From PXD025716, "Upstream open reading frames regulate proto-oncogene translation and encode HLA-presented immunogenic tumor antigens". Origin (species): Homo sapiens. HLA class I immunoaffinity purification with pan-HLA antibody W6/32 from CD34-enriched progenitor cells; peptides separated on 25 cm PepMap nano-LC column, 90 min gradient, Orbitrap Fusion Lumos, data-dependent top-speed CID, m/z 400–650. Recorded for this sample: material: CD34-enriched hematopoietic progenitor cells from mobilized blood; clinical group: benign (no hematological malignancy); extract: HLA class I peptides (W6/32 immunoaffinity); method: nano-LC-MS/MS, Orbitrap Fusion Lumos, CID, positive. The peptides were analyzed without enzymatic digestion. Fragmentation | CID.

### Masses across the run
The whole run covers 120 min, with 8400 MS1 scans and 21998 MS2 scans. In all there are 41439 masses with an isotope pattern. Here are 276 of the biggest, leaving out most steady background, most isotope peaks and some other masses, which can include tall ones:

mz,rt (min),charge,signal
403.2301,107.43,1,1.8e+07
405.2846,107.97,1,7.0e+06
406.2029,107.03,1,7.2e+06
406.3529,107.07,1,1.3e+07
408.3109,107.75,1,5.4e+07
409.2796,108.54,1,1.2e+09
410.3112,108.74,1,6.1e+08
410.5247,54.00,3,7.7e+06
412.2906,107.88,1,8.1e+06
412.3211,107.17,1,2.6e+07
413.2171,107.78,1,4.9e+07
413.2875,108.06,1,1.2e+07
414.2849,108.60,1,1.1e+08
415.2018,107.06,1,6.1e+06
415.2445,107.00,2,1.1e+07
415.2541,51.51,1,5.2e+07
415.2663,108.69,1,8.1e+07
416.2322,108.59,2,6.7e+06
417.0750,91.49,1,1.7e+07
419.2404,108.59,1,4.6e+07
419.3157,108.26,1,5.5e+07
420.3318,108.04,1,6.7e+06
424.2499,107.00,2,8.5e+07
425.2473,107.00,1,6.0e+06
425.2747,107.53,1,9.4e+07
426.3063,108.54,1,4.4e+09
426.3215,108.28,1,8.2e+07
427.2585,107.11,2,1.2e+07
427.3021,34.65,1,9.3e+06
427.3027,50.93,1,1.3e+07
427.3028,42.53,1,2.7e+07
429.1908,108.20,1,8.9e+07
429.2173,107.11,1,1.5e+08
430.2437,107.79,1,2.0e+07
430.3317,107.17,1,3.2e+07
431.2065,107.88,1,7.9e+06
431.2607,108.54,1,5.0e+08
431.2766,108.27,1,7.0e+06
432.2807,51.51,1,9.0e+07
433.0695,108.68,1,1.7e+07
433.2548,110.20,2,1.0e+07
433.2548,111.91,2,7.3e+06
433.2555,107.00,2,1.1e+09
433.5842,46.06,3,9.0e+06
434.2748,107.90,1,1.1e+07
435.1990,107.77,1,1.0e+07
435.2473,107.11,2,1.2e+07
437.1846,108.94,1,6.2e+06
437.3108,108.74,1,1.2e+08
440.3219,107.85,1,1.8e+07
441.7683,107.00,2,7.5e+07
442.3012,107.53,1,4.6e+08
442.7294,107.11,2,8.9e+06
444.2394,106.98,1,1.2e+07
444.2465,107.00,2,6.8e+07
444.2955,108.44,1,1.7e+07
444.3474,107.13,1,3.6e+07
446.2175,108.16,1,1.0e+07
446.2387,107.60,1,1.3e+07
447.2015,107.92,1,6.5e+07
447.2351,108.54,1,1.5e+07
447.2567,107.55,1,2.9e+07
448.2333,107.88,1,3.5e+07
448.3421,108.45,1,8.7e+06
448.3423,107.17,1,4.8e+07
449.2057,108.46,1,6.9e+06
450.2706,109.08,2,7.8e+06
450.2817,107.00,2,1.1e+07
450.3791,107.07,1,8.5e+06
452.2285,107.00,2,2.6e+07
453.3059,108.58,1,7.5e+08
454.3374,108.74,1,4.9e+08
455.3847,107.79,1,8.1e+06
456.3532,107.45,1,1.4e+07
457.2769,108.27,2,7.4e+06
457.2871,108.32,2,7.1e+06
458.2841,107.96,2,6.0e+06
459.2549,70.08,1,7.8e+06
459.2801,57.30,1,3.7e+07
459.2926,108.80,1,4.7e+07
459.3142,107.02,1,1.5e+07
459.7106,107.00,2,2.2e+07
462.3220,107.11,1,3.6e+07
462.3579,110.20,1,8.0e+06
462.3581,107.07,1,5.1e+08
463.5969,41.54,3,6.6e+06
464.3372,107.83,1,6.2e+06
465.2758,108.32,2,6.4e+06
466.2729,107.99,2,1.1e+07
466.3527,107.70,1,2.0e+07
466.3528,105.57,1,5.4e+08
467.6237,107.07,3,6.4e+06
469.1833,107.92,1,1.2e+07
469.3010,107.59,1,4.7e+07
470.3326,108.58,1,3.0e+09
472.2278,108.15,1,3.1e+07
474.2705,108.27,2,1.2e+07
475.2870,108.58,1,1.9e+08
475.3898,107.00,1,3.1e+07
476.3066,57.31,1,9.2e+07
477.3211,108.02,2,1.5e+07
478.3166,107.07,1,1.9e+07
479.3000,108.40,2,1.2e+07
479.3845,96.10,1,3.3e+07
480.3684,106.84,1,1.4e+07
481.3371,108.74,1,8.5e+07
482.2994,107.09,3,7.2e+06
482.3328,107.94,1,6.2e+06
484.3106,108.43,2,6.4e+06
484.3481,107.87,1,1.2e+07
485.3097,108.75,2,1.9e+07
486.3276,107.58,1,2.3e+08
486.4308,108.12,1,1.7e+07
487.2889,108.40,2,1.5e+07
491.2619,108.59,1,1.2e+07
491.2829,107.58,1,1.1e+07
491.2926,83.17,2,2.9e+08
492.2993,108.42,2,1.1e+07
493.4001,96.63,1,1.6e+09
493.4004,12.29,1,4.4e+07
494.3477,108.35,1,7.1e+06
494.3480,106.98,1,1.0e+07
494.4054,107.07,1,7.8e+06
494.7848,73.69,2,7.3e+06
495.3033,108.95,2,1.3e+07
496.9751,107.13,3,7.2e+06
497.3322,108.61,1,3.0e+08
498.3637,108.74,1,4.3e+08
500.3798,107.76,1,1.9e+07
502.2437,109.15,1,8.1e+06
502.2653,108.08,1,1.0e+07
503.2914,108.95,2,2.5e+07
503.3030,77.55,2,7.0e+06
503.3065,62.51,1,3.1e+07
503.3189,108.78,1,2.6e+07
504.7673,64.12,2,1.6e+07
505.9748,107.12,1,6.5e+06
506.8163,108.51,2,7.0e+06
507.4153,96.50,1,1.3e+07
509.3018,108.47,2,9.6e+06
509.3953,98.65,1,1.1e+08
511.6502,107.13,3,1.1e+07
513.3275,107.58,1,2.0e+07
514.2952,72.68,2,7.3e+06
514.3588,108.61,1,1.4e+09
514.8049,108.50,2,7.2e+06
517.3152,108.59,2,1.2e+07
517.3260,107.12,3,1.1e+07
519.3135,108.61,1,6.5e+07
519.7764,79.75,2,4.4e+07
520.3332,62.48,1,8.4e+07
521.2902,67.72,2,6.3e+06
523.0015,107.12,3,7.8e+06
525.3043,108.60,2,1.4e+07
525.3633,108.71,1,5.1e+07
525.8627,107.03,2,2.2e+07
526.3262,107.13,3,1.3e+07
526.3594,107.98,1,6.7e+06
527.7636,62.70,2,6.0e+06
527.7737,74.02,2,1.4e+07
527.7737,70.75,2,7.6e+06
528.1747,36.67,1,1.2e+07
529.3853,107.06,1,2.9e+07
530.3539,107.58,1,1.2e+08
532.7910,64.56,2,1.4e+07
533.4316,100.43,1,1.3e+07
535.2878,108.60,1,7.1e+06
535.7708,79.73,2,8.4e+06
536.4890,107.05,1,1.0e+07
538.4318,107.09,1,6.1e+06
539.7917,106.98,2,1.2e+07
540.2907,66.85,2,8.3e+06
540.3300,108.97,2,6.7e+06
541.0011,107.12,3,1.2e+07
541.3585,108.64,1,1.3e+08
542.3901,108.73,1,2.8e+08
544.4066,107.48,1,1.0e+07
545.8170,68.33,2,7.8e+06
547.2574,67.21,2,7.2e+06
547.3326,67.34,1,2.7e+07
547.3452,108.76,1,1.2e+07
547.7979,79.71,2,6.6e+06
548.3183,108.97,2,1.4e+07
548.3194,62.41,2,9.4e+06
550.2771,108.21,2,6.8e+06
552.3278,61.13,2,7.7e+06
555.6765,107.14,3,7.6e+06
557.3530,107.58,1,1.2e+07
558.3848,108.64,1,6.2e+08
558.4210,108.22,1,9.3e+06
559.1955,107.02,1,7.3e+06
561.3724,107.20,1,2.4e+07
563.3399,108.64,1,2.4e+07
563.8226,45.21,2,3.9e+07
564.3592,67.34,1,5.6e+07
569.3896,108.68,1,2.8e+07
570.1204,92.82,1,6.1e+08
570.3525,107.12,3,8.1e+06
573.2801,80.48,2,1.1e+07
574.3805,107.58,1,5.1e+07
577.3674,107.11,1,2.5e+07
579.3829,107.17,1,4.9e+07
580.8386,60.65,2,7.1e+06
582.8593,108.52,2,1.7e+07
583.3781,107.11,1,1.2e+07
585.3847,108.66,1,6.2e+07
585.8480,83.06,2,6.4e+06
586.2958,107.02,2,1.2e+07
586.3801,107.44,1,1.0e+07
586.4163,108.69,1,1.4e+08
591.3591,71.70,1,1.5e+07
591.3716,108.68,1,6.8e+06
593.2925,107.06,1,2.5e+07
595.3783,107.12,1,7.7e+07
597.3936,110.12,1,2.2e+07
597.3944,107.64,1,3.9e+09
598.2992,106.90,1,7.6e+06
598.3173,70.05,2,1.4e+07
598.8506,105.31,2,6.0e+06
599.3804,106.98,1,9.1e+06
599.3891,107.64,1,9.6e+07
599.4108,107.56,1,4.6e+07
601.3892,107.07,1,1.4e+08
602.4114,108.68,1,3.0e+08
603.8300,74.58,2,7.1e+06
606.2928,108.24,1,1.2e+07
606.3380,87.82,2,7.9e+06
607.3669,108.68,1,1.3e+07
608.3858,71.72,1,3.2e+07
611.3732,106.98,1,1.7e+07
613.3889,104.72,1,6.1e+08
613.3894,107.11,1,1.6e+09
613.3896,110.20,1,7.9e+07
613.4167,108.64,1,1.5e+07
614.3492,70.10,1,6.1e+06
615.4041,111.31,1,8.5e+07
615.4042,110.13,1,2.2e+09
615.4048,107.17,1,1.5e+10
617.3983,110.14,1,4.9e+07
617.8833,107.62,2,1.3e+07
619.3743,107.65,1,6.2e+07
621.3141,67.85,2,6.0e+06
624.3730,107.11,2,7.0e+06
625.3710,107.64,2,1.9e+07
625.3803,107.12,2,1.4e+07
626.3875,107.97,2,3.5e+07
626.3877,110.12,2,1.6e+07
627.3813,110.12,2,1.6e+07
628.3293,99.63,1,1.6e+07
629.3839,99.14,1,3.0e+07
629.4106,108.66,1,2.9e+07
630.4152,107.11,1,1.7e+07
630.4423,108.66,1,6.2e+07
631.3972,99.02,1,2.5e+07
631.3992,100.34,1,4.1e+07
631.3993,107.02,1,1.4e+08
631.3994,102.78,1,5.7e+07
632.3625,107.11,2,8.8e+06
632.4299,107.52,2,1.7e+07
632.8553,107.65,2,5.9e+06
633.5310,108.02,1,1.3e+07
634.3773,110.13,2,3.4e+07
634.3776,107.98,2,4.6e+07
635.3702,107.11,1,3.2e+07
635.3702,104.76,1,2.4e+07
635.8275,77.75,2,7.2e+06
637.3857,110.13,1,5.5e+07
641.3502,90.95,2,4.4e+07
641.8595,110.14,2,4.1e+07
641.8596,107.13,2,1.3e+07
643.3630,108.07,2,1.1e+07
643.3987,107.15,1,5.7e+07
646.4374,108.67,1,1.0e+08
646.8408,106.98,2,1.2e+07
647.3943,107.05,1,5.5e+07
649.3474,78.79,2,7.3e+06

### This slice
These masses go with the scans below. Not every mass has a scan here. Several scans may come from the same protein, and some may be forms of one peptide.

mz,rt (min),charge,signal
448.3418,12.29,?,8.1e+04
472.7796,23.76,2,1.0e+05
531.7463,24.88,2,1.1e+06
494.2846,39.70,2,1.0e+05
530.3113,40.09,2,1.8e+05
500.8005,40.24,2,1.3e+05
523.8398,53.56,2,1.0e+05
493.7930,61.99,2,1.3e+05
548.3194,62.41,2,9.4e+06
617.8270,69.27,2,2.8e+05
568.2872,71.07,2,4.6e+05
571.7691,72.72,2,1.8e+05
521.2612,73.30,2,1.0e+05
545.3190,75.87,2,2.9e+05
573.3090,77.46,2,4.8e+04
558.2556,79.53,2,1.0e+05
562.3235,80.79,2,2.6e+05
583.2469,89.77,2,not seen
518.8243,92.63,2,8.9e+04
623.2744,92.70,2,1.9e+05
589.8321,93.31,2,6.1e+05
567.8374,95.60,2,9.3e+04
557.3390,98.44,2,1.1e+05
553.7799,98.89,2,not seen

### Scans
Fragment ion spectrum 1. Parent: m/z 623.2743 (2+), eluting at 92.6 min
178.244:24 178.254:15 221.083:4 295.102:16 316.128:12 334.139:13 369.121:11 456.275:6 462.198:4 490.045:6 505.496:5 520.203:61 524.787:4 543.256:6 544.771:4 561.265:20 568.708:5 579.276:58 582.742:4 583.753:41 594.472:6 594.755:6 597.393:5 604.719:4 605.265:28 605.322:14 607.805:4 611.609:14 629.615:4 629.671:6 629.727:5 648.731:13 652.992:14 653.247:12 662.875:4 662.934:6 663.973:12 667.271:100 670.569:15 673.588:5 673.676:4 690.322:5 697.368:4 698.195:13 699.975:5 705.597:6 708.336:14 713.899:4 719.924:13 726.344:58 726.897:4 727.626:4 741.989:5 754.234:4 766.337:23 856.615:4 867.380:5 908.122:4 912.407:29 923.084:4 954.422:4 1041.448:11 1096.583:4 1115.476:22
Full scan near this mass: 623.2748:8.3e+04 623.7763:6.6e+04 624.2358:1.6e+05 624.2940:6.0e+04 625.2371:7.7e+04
Candidate: GSFSTVFGEEW, 99%
Source protein: AT-rich interactive domain-containing protein 2 (ARID2, Q68CP9)
Annotated peaks: y2 334.139, y4 520.203, y5 667.271, y6 766.337, y7 867.380, y8 954.422, b6 579.276, b7 726.344, b9 912.407, b10 1041.448, y2-18 316.128, b5-18 462.198, b6-18 561.265, b7-18 708.336

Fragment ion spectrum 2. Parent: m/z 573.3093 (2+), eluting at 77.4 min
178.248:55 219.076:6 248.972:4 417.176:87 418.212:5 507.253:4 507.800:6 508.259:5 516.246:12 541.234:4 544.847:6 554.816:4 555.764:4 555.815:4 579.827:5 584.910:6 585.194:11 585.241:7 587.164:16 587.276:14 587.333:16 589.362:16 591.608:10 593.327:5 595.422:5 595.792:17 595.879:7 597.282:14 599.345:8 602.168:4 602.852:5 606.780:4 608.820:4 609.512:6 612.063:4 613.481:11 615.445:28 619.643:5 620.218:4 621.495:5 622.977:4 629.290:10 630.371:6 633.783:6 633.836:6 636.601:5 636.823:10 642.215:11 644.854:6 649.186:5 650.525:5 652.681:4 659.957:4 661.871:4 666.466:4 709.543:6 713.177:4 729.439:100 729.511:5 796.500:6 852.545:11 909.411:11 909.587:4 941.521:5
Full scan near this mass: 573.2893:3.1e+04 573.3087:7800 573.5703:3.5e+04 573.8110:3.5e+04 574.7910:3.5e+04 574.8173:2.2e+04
Candidate: RVVFQVPDW, 90%
Source protein: Sorting nexin-14 (SNX14, Q9Y5W7)
Annotated peaks: y3 417.176, y4 516.246, b5 630.371, b6 729.439, b8 941.521

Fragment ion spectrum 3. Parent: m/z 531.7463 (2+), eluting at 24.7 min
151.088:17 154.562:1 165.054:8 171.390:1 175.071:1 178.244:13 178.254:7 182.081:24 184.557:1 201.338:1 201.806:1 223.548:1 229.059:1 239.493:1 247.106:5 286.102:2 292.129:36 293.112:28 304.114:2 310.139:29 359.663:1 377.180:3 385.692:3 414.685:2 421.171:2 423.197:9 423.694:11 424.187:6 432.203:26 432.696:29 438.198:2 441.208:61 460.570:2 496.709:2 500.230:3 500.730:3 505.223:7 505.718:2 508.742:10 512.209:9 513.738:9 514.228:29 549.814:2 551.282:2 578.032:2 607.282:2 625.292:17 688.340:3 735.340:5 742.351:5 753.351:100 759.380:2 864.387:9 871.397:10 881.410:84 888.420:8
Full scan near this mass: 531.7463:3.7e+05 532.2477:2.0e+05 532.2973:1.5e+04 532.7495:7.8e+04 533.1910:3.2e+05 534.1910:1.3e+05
Candidate: SSEAHLQQY, 99%
Source protein: Nuclear receptor-interacting protein 1 (NRIP1, P48552)
Annotated peaks: y1 182.081, y2 310.139, y3 438.198, y4 551.282, y5 688.340, y6 759.380, y7 888.420, b2 175.071, b3 304.114, b5 512.209, b6 625.292, b7 753.351, b7(2+) 377.180, b8 881.410, b8(2+) 441.208, y2-18 292.129, y2-17 293.112, y3-17 421.171, y6-17 742.351, y7-17 871.397, b3-18 286.102, b6-18 607.282, b7-18 735.340, b8-17 864.387, b8-18(2+) 432.203, b8-17(2+) 432.696

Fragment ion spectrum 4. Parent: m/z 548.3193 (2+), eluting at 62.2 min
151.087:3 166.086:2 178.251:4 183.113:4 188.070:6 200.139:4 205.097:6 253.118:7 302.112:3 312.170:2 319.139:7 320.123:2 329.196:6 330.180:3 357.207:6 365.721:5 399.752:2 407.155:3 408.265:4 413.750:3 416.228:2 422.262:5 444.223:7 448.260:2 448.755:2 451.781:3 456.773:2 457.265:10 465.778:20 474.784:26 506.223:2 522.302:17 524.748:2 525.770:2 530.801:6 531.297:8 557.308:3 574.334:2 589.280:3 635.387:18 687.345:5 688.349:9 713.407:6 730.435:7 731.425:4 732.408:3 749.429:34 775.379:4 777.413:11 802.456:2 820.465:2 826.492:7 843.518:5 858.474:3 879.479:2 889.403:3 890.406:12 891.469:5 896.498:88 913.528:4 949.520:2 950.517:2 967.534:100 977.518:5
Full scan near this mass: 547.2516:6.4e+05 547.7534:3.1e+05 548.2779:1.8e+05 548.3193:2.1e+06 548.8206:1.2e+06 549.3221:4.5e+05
Candidate: KAFNLRISF, 99%
Source protein: Ubiquitin/ISG15-conjugating enzyme E2 L6 (UBE2L6, O14933)
Annotated peaks: y1 166.086, y2 253.118, y4 522.302, y5 635.387, y6 749.429, y7 896.498, y7(2+) 448.755, y8 967.534, b2 200.139, b5 574.334, b6 730.435, b6(2+) 365.721, b7 843.518, b7(2+) 422.262, b8(2+) 465.778, y6-18 731.425, y6-17 732.408, y8-18 949.520, b2-17 183.113, b3-18 329.196, b3-17 330.180, b4-17 444.223, b5-17 557.308, b6-17 713.407, b6-17(2+) 357.207, b7-17 826.492, b7-17(2+) 413.750, b8-17 913.528, b8-18(2+) 456.773, b8-17(2+) 457.265, y8-18 13C 950.517
Probable second peptide in the scan: KSADWVSDW, 2+, precursor 547.25. Ions: y1 205.097, y2 320.123, y3 407.155, y4 506.223, b6 687.345, b8 889.403

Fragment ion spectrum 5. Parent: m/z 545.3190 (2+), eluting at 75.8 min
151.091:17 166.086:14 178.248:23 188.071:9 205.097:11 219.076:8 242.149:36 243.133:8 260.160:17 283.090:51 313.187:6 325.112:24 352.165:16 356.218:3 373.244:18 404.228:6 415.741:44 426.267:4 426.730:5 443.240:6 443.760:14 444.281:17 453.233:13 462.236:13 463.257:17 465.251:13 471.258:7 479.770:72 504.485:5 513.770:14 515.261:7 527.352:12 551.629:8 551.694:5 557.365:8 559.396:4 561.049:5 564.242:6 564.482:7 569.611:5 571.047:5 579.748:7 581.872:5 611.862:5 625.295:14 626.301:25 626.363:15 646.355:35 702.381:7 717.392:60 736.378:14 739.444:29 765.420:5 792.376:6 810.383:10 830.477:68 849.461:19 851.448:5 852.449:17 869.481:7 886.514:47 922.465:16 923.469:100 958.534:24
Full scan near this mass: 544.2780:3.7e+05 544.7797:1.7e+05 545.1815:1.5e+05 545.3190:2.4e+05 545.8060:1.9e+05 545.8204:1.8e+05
Candidate: KQFELALQL, 99%
Source protein: Vam6/Vps39-like protein (VPS39, Q96JC1)
Annotated peaks: y2 260.160, y3 373.244, y4 444.281, y5 557.365, b3 404.228, b5 646.355, b6 717.392, b7 830.477, b7(2+) 415.741, b8 958.534, b8(2+) 479.770, y2-18 242.149, y2-17 243.133, y3-17 356.218, y4-18 426.267, b4-18 515.261, b8-17(2+) 471.258, int. ALQ 313.187

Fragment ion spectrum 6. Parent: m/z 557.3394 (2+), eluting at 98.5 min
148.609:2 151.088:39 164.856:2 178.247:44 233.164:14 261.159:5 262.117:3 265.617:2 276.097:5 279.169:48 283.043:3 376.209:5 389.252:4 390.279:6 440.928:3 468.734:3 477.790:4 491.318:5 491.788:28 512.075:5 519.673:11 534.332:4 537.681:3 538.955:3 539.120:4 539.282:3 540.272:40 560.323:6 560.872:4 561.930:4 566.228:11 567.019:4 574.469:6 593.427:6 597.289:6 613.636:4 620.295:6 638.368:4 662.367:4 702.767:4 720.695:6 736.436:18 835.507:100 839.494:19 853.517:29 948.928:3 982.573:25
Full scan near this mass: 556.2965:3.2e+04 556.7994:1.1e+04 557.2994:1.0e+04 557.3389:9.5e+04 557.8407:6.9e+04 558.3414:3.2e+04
Candidate: FIKSFLVFI, 99%
Source protein: Exportin-2 (CSE1L, P55060)
Annotated peaks: y2 279.169, y4 491.318, y7 853.517, b2 261.159, b3 389.252, b6 736.436, b7 835.507, b8 982.573, b8(2+) 491.788, a2 233.164

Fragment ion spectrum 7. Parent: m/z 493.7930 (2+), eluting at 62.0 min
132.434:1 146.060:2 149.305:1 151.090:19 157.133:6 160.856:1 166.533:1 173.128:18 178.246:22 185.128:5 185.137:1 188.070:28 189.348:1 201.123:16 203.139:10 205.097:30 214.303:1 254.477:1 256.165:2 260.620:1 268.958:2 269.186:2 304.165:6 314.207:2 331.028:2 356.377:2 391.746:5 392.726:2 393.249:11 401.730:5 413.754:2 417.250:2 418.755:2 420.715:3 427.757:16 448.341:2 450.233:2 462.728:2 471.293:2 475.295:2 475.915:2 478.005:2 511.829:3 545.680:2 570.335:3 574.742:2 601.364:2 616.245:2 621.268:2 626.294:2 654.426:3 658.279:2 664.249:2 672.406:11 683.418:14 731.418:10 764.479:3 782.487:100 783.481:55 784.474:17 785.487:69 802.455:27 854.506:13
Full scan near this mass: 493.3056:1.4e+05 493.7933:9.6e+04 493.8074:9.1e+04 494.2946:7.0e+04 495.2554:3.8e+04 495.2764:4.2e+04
Candidate: ALAGTRLVW, 99%
Source protein: Glutaredoxin-2, mitochondrial (GLRX2, Q9NS18)
Annotated peaks: y1 205.097, y2 304.165, y3 417.250, y6 731.418, y7 802.455, y7(2+) 401.730, b2 185.128, b3 256.165, b6 570.335, b7 683.418, b8 782.487, b8(2+) 391.746, y7-18(2+) 392.726, b8-18 764.479, a2 157.133

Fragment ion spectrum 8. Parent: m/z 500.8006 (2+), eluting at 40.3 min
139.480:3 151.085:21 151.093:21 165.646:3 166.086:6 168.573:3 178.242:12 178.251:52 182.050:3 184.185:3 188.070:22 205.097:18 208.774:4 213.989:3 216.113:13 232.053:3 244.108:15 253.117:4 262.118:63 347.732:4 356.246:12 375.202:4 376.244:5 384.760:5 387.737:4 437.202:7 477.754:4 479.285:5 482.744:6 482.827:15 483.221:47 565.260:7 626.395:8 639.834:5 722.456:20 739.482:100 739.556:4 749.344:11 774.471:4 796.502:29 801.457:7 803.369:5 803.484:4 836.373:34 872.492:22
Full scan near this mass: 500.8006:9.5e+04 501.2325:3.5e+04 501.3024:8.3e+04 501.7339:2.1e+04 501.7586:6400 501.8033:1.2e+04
Candidate: KAKANLIGW, 99%
Source protein: PH-interacting protein (PHIP, Q8WWQ0)
Annotated peaks: y1 205.097, y2 262.118, y3 375.202, y7 801.457, y8 872.492, b6 626.395, b7 739.482, b8 796.502, y2-18 244.108, b7-17 722.456

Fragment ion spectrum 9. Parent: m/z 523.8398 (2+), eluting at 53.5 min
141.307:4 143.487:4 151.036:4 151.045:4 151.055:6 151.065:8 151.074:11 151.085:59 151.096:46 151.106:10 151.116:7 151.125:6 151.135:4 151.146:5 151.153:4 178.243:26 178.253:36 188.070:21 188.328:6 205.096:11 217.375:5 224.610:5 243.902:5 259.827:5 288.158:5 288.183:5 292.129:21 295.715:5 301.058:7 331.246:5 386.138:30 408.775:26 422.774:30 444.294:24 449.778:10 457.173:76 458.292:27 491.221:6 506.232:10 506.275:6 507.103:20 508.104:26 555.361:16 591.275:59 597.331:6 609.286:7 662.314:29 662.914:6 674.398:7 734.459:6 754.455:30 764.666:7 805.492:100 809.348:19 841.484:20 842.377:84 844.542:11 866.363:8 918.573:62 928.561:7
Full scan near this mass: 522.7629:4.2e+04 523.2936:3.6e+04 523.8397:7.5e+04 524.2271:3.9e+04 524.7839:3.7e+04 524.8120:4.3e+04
Candidate: KIALRYVAL, 99%
Source protein: Coatomer subunit beta (COPB1, P53618)
Annotated peaks: y6 734.459, y7 805.492, y8 918.573, b7 844.542, b7(2+) 422.774, b8(2+) 458.292, b8-17(2+) 449.778
Probable second peptide in the scan: FSEQVAM(ox)GY, 2+, precursor 524.23. Ions: y3 386.138, y4 457.173, b5 591.275, b6 662.314, b7 809.348

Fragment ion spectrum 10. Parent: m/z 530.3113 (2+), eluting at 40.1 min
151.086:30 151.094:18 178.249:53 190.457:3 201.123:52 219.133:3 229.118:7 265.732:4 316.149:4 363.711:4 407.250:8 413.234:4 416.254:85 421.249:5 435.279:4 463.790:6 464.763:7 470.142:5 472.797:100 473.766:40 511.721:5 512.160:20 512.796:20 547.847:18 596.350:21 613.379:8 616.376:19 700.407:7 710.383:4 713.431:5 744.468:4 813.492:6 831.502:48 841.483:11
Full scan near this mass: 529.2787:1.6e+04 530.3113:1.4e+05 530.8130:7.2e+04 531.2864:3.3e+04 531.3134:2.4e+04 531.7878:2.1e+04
Candidate: DISKRIQSL, 99%
Source protein: Melanoma inhibitory activity protein 2 (MIA2, Q96PC5) (or a close relative)
Annotated peaks: y2 219.133, y5 616.376, y6 744.468, y7 831.502, y7(2+) 416.254, y8(2+) 472.797, b2 229.118, b3 316.149, b6 713.431, b7 841.483, b7(2+) 421.249, b8(2+) 464.763, y7-18 813.492, y7-18(2+) 407.250, y8-18(2+) 463.790, a2 201.123

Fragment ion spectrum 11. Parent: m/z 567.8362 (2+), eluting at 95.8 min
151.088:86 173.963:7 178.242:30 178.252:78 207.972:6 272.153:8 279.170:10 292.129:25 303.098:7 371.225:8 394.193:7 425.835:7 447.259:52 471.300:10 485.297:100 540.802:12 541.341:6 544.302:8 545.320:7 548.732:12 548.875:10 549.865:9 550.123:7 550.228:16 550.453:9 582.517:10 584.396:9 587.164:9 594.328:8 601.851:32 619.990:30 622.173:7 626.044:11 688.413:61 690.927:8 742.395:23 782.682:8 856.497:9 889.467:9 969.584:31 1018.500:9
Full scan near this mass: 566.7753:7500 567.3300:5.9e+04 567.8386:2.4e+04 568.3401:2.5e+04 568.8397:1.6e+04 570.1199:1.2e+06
Candidate: RLASLFPALF, 90%
Source protein: Multiple inositol polyphosphate phosphatase 1 (MINPP1, Q9UNW1)
Annotated peaks: y2 279.170, y4 447.259, y5 594.328, b5 541.341, b6 688.413, b8 856.497, b9 969.584, b9(2+) 485.297

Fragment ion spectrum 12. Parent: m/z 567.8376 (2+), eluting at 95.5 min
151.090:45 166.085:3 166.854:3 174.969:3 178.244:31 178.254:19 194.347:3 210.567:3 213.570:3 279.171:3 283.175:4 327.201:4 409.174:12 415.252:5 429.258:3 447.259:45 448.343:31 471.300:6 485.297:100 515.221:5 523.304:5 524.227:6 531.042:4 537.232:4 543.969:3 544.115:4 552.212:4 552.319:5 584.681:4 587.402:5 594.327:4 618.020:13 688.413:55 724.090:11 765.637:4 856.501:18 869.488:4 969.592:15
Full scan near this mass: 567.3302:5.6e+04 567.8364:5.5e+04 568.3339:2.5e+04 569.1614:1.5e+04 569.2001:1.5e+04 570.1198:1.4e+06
The same precursor as scan 11 and at about the same time. Recurring here: that scan's b6, b8, b9, b9(2+), y2, y4 and y5.
Candidate: RLASLFPALF, 90%
Source protein: Multiple inositol polyphosphate phosphatase 1 (MINPP1, Q9UNW1)
Annotated peaks: y1 166.085, y2 279.171, y4 447.259, y5 594.327, b6 688.413, b8 856.501, b9 969.592, b9(2+) 485.297

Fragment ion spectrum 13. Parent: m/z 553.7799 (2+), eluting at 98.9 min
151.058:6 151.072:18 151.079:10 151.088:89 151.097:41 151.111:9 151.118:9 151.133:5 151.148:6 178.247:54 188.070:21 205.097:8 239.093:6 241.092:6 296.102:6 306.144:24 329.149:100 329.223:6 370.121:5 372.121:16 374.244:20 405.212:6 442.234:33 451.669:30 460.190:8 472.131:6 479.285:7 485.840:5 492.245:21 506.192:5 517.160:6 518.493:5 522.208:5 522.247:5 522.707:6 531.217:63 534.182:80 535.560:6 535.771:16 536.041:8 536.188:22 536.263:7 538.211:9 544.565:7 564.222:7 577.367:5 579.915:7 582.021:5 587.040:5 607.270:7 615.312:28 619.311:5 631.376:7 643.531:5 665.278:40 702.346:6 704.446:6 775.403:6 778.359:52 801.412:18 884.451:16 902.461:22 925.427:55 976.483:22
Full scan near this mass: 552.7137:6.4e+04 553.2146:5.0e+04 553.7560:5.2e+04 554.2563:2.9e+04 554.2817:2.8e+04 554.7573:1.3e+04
Candidate: VTIWDSVTW, 90%
Source protein: WD repeat-containing protein 75 (WDR75, Q8IWA0)
Annotated peaks: y1 205.097, y2 306.144, y3 405.212, y4 492.245, y5 607.270, b5 615.312, b6 702.346, b7 801.412, b8 902.461, b8-18 884.451
Probable second peptide in the scan: DSEGYLLFY, 2+, precursor 553.76. Ions: y2 329.149, y3 442.234, b6 665.278, y6 775.403, b7 778.359, b8 925.427

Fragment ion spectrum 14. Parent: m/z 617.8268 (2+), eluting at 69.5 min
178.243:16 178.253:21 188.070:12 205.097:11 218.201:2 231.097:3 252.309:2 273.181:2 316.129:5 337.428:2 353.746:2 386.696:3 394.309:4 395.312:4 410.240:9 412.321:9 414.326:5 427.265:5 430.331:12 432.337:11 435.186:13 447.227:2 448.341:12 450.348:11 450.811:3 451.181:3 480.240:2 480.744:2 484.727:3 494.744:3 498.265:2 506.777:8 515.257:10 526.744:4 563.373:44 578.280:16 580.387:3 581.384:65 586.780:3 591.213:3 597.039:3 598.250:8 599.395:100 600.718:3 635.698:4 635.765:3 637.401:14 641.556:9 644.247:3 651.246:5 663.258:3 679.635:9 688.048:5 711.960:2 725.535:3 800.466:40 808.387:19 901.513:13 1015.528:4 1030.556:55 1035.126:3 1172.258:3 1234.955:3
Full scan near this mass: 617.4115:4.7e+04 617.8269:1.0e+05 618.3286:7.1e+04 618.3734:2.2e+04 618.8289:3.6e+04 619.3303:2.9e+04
Candidate: KLANPLYTEW, 99%
Source protein: Histone acetyltransferase KAT6A (KAT6A, Q92794) (or a close relative)
Annotated peaks: y1 205.097, y3 435.186, y4 598.250, y6 808.387, b4 427.265, b6 637.401, b7 800.466, b8 901.513, b9 1030.556, y2-18 316.129, b4-17 410.240, b9-18(2+) 506.777

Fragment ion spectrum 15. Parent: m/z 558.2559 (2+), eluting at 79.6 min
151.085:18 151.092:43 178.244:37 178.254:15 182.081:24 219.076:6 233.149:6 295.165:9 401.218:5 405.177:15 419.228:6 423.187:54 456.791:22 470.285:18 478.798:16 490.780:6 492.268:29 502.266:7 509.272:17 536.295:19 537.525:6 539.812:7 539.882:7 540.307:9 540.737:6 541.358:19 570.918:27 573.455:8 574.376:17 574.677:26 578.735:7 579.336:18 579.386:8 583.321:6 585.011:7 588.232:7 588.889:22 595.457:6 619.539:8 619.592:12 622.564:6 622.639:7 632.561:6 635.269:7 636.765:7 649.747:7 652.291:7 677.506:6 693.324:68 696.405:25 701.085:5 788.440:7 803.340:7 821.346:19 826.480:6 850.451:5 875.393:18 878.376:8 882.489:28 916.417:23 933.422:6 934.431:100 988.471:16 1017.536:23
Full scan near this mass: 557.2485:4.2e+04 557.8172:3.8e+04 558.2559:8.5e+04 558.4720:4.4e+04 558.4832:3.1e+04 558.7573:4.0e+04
Candidate: YTGTPDWLY, 99%
Source protein: Oxysterol-binding protein-related protein 2 (OSBPL2, Q9H1P3)
Annotated peaks: y1 182.081, y2 295.165, y5 693.324, b4 423.187, b6 635.269, b7 821.346, b8 934.431, b4-18 405.177, b7-18 803.340, b8-18 916.417
Probable second peptide in the scan: RSLPEIWTL, 2+, precursor 557.82. Ions: y2 233.149, y3 419.228, b5 583.321, b6 696.405, b7 882.489

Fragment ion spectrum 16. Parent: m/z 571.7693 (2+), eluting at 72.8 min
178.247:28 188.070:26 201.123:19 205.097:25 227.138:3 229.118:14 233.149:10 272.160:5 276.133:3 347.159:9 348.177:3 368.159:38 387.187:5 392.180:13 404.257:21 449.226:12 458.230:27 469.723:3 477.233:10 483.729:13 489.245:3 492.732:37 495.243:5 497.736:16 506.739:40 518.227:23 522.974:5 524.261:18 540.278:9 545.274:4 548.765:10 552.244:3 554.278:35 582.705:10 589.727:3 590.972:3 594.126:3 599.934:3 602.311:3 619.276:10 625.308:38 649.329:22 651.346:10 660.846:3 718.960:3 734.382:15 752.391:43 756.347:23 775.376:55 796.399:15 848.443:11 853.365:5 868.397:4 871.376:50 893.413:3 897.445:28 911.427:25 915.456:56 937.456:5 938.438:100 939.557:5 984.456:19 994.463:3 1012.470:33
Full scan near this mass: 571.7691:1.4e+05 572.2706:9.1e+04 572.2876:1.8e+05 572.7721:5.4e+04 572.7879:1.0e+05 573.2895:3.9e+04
Candidate: SALDMTRYW, 99%
Source protein: RING finger and CHY zinc finger domain-containing protein 1 (RCHY1, Q96PM5)
Annotated peaks: y1 205.097, y2 368.159, y3 524.261, y4 625.308, y5 756.347, y6 871.376, y7 984.456, y7(2+) 492.732, b3 272.160, b4 387.187, b5 518.227, b6 619.276, b7 775.376, b8 938.438, b8(2+) 469.723, y6-18 853.365, y7-18(2+) 483.729
Probable second peptide in the scan: DLYTRFDTL, 2+, precursor 572.29. Ions: b2 229.118, y2 233.149, y3 348.177, b3 392.180, y4 495.243, b5 649.329, y5 651.346, y6 752.391, b6 796.399, b7 911.427, y7 915.456, b8 1012.470

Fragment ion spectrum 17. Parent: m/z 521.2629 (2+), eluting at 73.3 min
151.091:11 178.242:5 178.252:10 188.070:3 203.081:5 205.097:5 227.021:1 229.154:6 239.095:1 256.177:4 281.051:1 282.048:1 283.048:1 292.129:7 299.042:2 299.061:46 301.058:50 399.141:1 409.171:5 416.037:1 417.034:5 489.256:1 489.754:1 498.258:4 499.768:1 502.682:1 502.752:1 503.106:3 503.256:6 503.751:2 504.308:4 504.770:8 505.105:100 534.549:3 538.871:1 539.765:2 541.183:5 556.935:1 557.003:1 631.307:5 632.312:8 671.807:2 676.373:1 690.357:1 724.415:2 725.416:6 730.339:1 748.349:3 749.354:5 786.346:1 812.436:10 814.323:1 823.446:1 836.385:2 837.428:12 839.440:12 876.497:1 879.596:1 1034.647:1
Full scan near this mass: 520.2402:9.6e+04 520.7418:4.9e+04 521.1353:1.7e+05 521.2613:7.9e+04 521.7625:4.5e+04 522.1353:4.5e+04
Candidate: CVAKYSGKW, 60%
Source protein: Tudor domain-containing protein 15 (TDRD15, B5MCY1), if the peptide is right
Annotated peaks: y1 205.097, y7 839.440, b2 203.081, b8 837.428

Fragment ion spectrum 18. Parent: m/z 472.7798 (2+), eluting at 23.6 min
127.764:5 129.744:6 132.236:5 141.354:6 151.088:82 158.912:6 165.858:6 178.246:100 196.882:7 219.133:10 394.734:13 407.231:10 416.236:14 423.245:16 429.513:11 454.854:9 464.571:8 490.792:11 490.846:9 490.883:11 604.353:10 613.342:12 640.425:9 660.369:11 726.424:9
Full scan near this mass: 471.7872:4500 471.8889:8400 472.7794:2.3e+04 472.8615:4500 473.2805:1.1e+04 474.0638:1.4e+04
Candidate: no reliable match

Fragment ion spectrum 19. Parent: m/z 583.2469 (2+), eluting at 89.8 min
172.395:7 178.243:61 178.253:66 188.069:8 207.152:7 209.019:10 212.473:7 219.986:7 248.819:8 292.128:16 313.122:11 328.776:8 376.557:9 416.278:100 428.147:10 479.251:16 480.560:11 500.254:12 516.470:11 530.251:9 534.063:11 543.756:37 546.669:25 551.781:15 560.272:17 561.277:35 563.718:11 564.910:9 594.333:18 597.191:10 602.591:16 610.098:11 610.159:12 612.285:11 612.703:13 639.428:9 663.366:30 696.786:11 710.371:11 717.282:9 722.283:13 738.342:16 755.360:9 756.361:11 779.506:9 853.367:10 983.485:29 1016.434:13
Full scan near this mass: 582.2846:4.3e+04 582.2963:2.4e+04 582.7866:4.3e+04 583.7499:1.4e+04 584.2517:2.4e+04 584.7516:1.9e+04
Candidate: VTDGAFFDYM, 90%
Source protein: F-box only protein 4 (FBXO4, Q9UKT5)
Annotated peaks: y2 313.122, y3 428.147, y5 722.283, b7 738.342, b8 853.367, b9 1016.434

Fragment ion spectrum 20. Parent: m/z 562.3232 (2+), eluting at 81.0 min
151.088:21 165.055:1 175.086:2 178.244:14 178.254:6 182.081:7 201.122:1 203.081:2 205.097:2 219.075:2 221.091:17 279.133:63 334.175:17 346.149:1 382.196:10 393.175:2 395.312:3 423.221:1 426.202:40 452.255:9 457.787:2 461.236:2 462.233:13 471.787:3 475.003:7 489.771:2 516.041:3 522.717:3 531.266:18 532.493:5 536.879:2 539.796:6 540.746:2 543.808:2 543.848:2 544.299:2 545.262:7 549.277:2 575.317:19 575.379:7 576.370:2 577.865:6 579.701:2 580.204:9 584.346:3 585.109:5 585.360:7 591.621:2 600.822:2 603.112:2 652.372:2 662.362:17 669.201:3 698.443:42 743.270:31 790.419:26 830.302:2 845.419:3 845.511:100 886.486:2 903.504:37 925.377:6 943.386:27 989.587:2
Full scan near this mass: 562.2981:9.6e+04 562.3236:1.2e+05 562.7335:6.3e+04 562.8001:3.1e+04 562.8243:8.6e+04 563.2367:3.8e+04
Candidate: KLTELLFPY, 98%
Source protein: Sorting nexin-14 (SNX14, Q9Y5W7)
Annotated peaks: y1 182.081, y2 279.133, y3 426.202, y5 652.372, b5 585.360, b6 698.443, b7 845.511, b8(2+) 471.787

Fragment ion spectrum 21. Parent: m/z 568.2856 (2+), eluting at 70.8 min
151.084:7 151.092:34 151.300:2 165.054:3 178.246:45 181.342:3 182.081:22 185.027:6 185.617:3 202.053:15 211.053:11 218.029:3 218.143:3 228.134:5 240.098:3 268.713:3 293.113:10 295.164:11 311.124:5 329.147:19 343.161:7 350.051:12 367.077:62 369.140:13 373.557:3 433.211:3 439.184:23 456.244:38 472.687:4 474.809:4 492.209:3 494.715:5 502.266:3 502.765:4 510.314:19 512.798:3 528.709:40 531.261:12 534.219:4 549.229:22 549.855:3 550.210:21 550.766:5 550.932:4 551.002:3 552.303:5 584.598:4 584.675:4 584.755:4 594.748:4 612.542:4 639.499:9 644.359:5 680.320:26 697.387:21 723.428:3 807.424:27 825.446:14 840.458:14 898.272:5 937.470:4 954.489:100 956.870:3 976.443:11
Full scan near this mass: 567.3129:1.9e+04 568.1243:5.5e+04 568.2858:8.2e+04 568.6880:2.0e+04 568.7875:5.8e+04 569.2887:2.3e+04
Candidate: NLDIIQQEY, 99%
Source protein: WD repeat-containing protein 75 (WDR75, Q8IWA0)
Annotated peaks: y1 182.081, y2 311.124, y3 439.184, y5 680.320, b2 228.134, b3 343.161, b4 456.244, b6 697.387, b7 825.446, b8 954.489, y2-18 293.113, y4-18 549.229, y4-17 550.210, b5-17 552.303, b8-17 937.470

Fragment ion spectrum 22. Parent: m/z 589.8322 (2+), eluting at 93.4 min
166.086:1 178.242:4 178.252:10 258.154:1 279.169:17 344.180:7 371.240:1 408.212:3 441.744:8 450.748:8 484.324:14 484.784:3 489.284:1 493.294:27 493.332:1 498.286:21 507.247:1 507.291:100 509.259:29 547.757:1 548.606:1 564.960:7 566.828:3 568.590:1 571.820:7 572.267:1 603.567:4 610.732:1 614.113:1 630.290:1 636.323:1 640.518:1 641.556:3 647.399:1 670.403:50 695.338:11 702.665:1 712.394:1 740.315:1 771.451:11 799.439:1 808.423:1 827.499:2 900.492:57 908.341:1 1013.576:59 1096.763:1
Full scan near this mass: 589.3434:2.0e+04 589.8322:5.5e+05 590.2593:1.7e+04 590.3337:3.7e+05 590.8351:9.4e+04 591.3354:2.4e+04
Candidate: RTLLWTELF, 99%
Source protein: NADH dehydrogenase [ubiquinone] iron-sulfur protein 8, mitochondrial (NDUFS8, O00217)
Annotated peaks: y1 166.086, y2 279.169, y3 408.212, y4 509.259, y5 695.338, y6 808.423, b2 258.154, b3 371.240, b4 484.324, b5 670.403, b6 771.451, b7 900.492, b7(2+) 450.748, b8 1013.576, b8(2+) 507.291, b7-18(2+) 441.744, b8-18(2+) 498.286, int. TEL 344.180

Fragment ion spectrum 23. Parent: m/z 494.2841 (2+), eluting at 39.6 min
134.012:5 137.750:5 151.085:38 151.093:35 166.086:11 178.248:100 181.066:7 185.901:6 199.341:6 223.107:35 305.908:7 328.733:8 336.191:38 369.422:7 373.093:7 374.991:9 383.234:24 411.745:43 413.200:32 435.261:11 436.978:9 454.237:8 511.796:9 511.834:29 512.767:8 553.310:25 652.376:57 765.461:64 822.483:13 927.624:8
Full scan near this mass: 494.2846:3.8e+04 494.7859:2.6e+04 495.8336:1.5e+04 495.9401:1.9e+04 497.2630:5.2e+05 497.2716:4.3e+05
Candidate: KSHTVVIGF, 99%
Source protein: Outer kinetochore KNL1 complex subunit KNL1 (KNL1, Q8NG31)
Annotated peaks: y1 166.086, y2 223.107, y3 336.191, y4 435.261, b4 454.237, b5 553.310, b6 652.376, b7 765.461, b7(2+) 383.234, b8 822.483, b8(2+) 411.745

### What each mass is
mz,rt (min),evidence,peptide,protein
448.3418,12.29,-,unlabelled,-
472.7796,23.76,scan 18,unlabelled,-
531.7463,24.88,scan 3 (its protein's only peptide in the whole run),SSEAHLQQY,NRIP1 (rests on one peptide)
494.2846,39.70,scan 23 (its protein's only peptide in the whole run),KSHTVVIGF,KNL1 (rests on one peptide)
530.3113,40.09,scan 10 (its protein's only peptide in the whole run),DISKRIQSL,MIA2 (or a close relative) (rests on one peptide)
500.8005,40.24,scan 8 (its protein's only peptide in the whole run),KAKANLIGW,PHIP (rests on one peptide)
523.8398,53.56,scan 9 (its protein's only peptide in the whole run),KIALRYVAL,COPB1 (rests on one peptide)
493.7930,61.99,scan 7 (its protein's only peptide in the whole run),ALAGTRLVW,GLRX2 (rests on one peptide)
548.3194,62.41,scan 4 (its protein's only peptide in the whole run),KAFNLRISF,UBE2L6 (rests on one peptide)
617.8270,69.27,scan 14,KLANPLYTEW,KAT6A (or a close relative)
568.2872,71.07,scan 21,NLDIIQQEY,WDR75
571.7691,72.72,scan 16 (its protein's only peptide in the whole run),SALDMTRYW,RCHY1 (rests on one peptide)
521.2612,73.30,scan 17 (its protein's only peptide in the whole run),CVAKYSGKW (uncertain),"TDRD15, if the peptide is right (rests on one peptide)"
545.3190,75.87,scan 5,KQFELALQL,VPS39
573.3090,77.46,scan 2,RVVFQVPDW,SNX14
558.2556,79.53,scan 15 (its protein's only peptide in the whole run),YTGTPDWLY,OSBPL2 (rests on one peptide)
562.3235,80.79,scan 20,KLTELLFPY,SNX14
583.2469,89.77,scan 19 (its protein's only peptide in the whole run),VTDGAFFDYM,FBXO4 (rests on one peptide)
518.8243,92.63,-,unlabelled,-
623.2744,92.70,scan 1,GSFSTVFGEEW,ARID2
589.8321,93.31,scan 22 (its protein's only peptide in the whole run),RTLLWTELF,NDUFS8 (rests on one peptide)
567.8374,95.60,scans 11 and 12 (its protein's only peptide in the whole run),RLASLFPALF,MINPP1 (rests on one peptide)
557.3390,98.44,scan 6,FIKSFLVFI,CSE1L
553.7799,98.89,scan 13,VTIWDSVTW,WDR75

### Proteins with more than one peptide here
- Scans 2 and 20: 2 peptides of Sorting nexin-14 (SNX14, Q9Y5W7). These scans cover residues 246-254 and 799-807 of its 946 residues.
- Scans 13 and 21: 2 peptides of WD repeat-containing protein 75 (WDR75, Q8IWA0). These scans cover residues 371-379 and 521-529 of its 830 residues.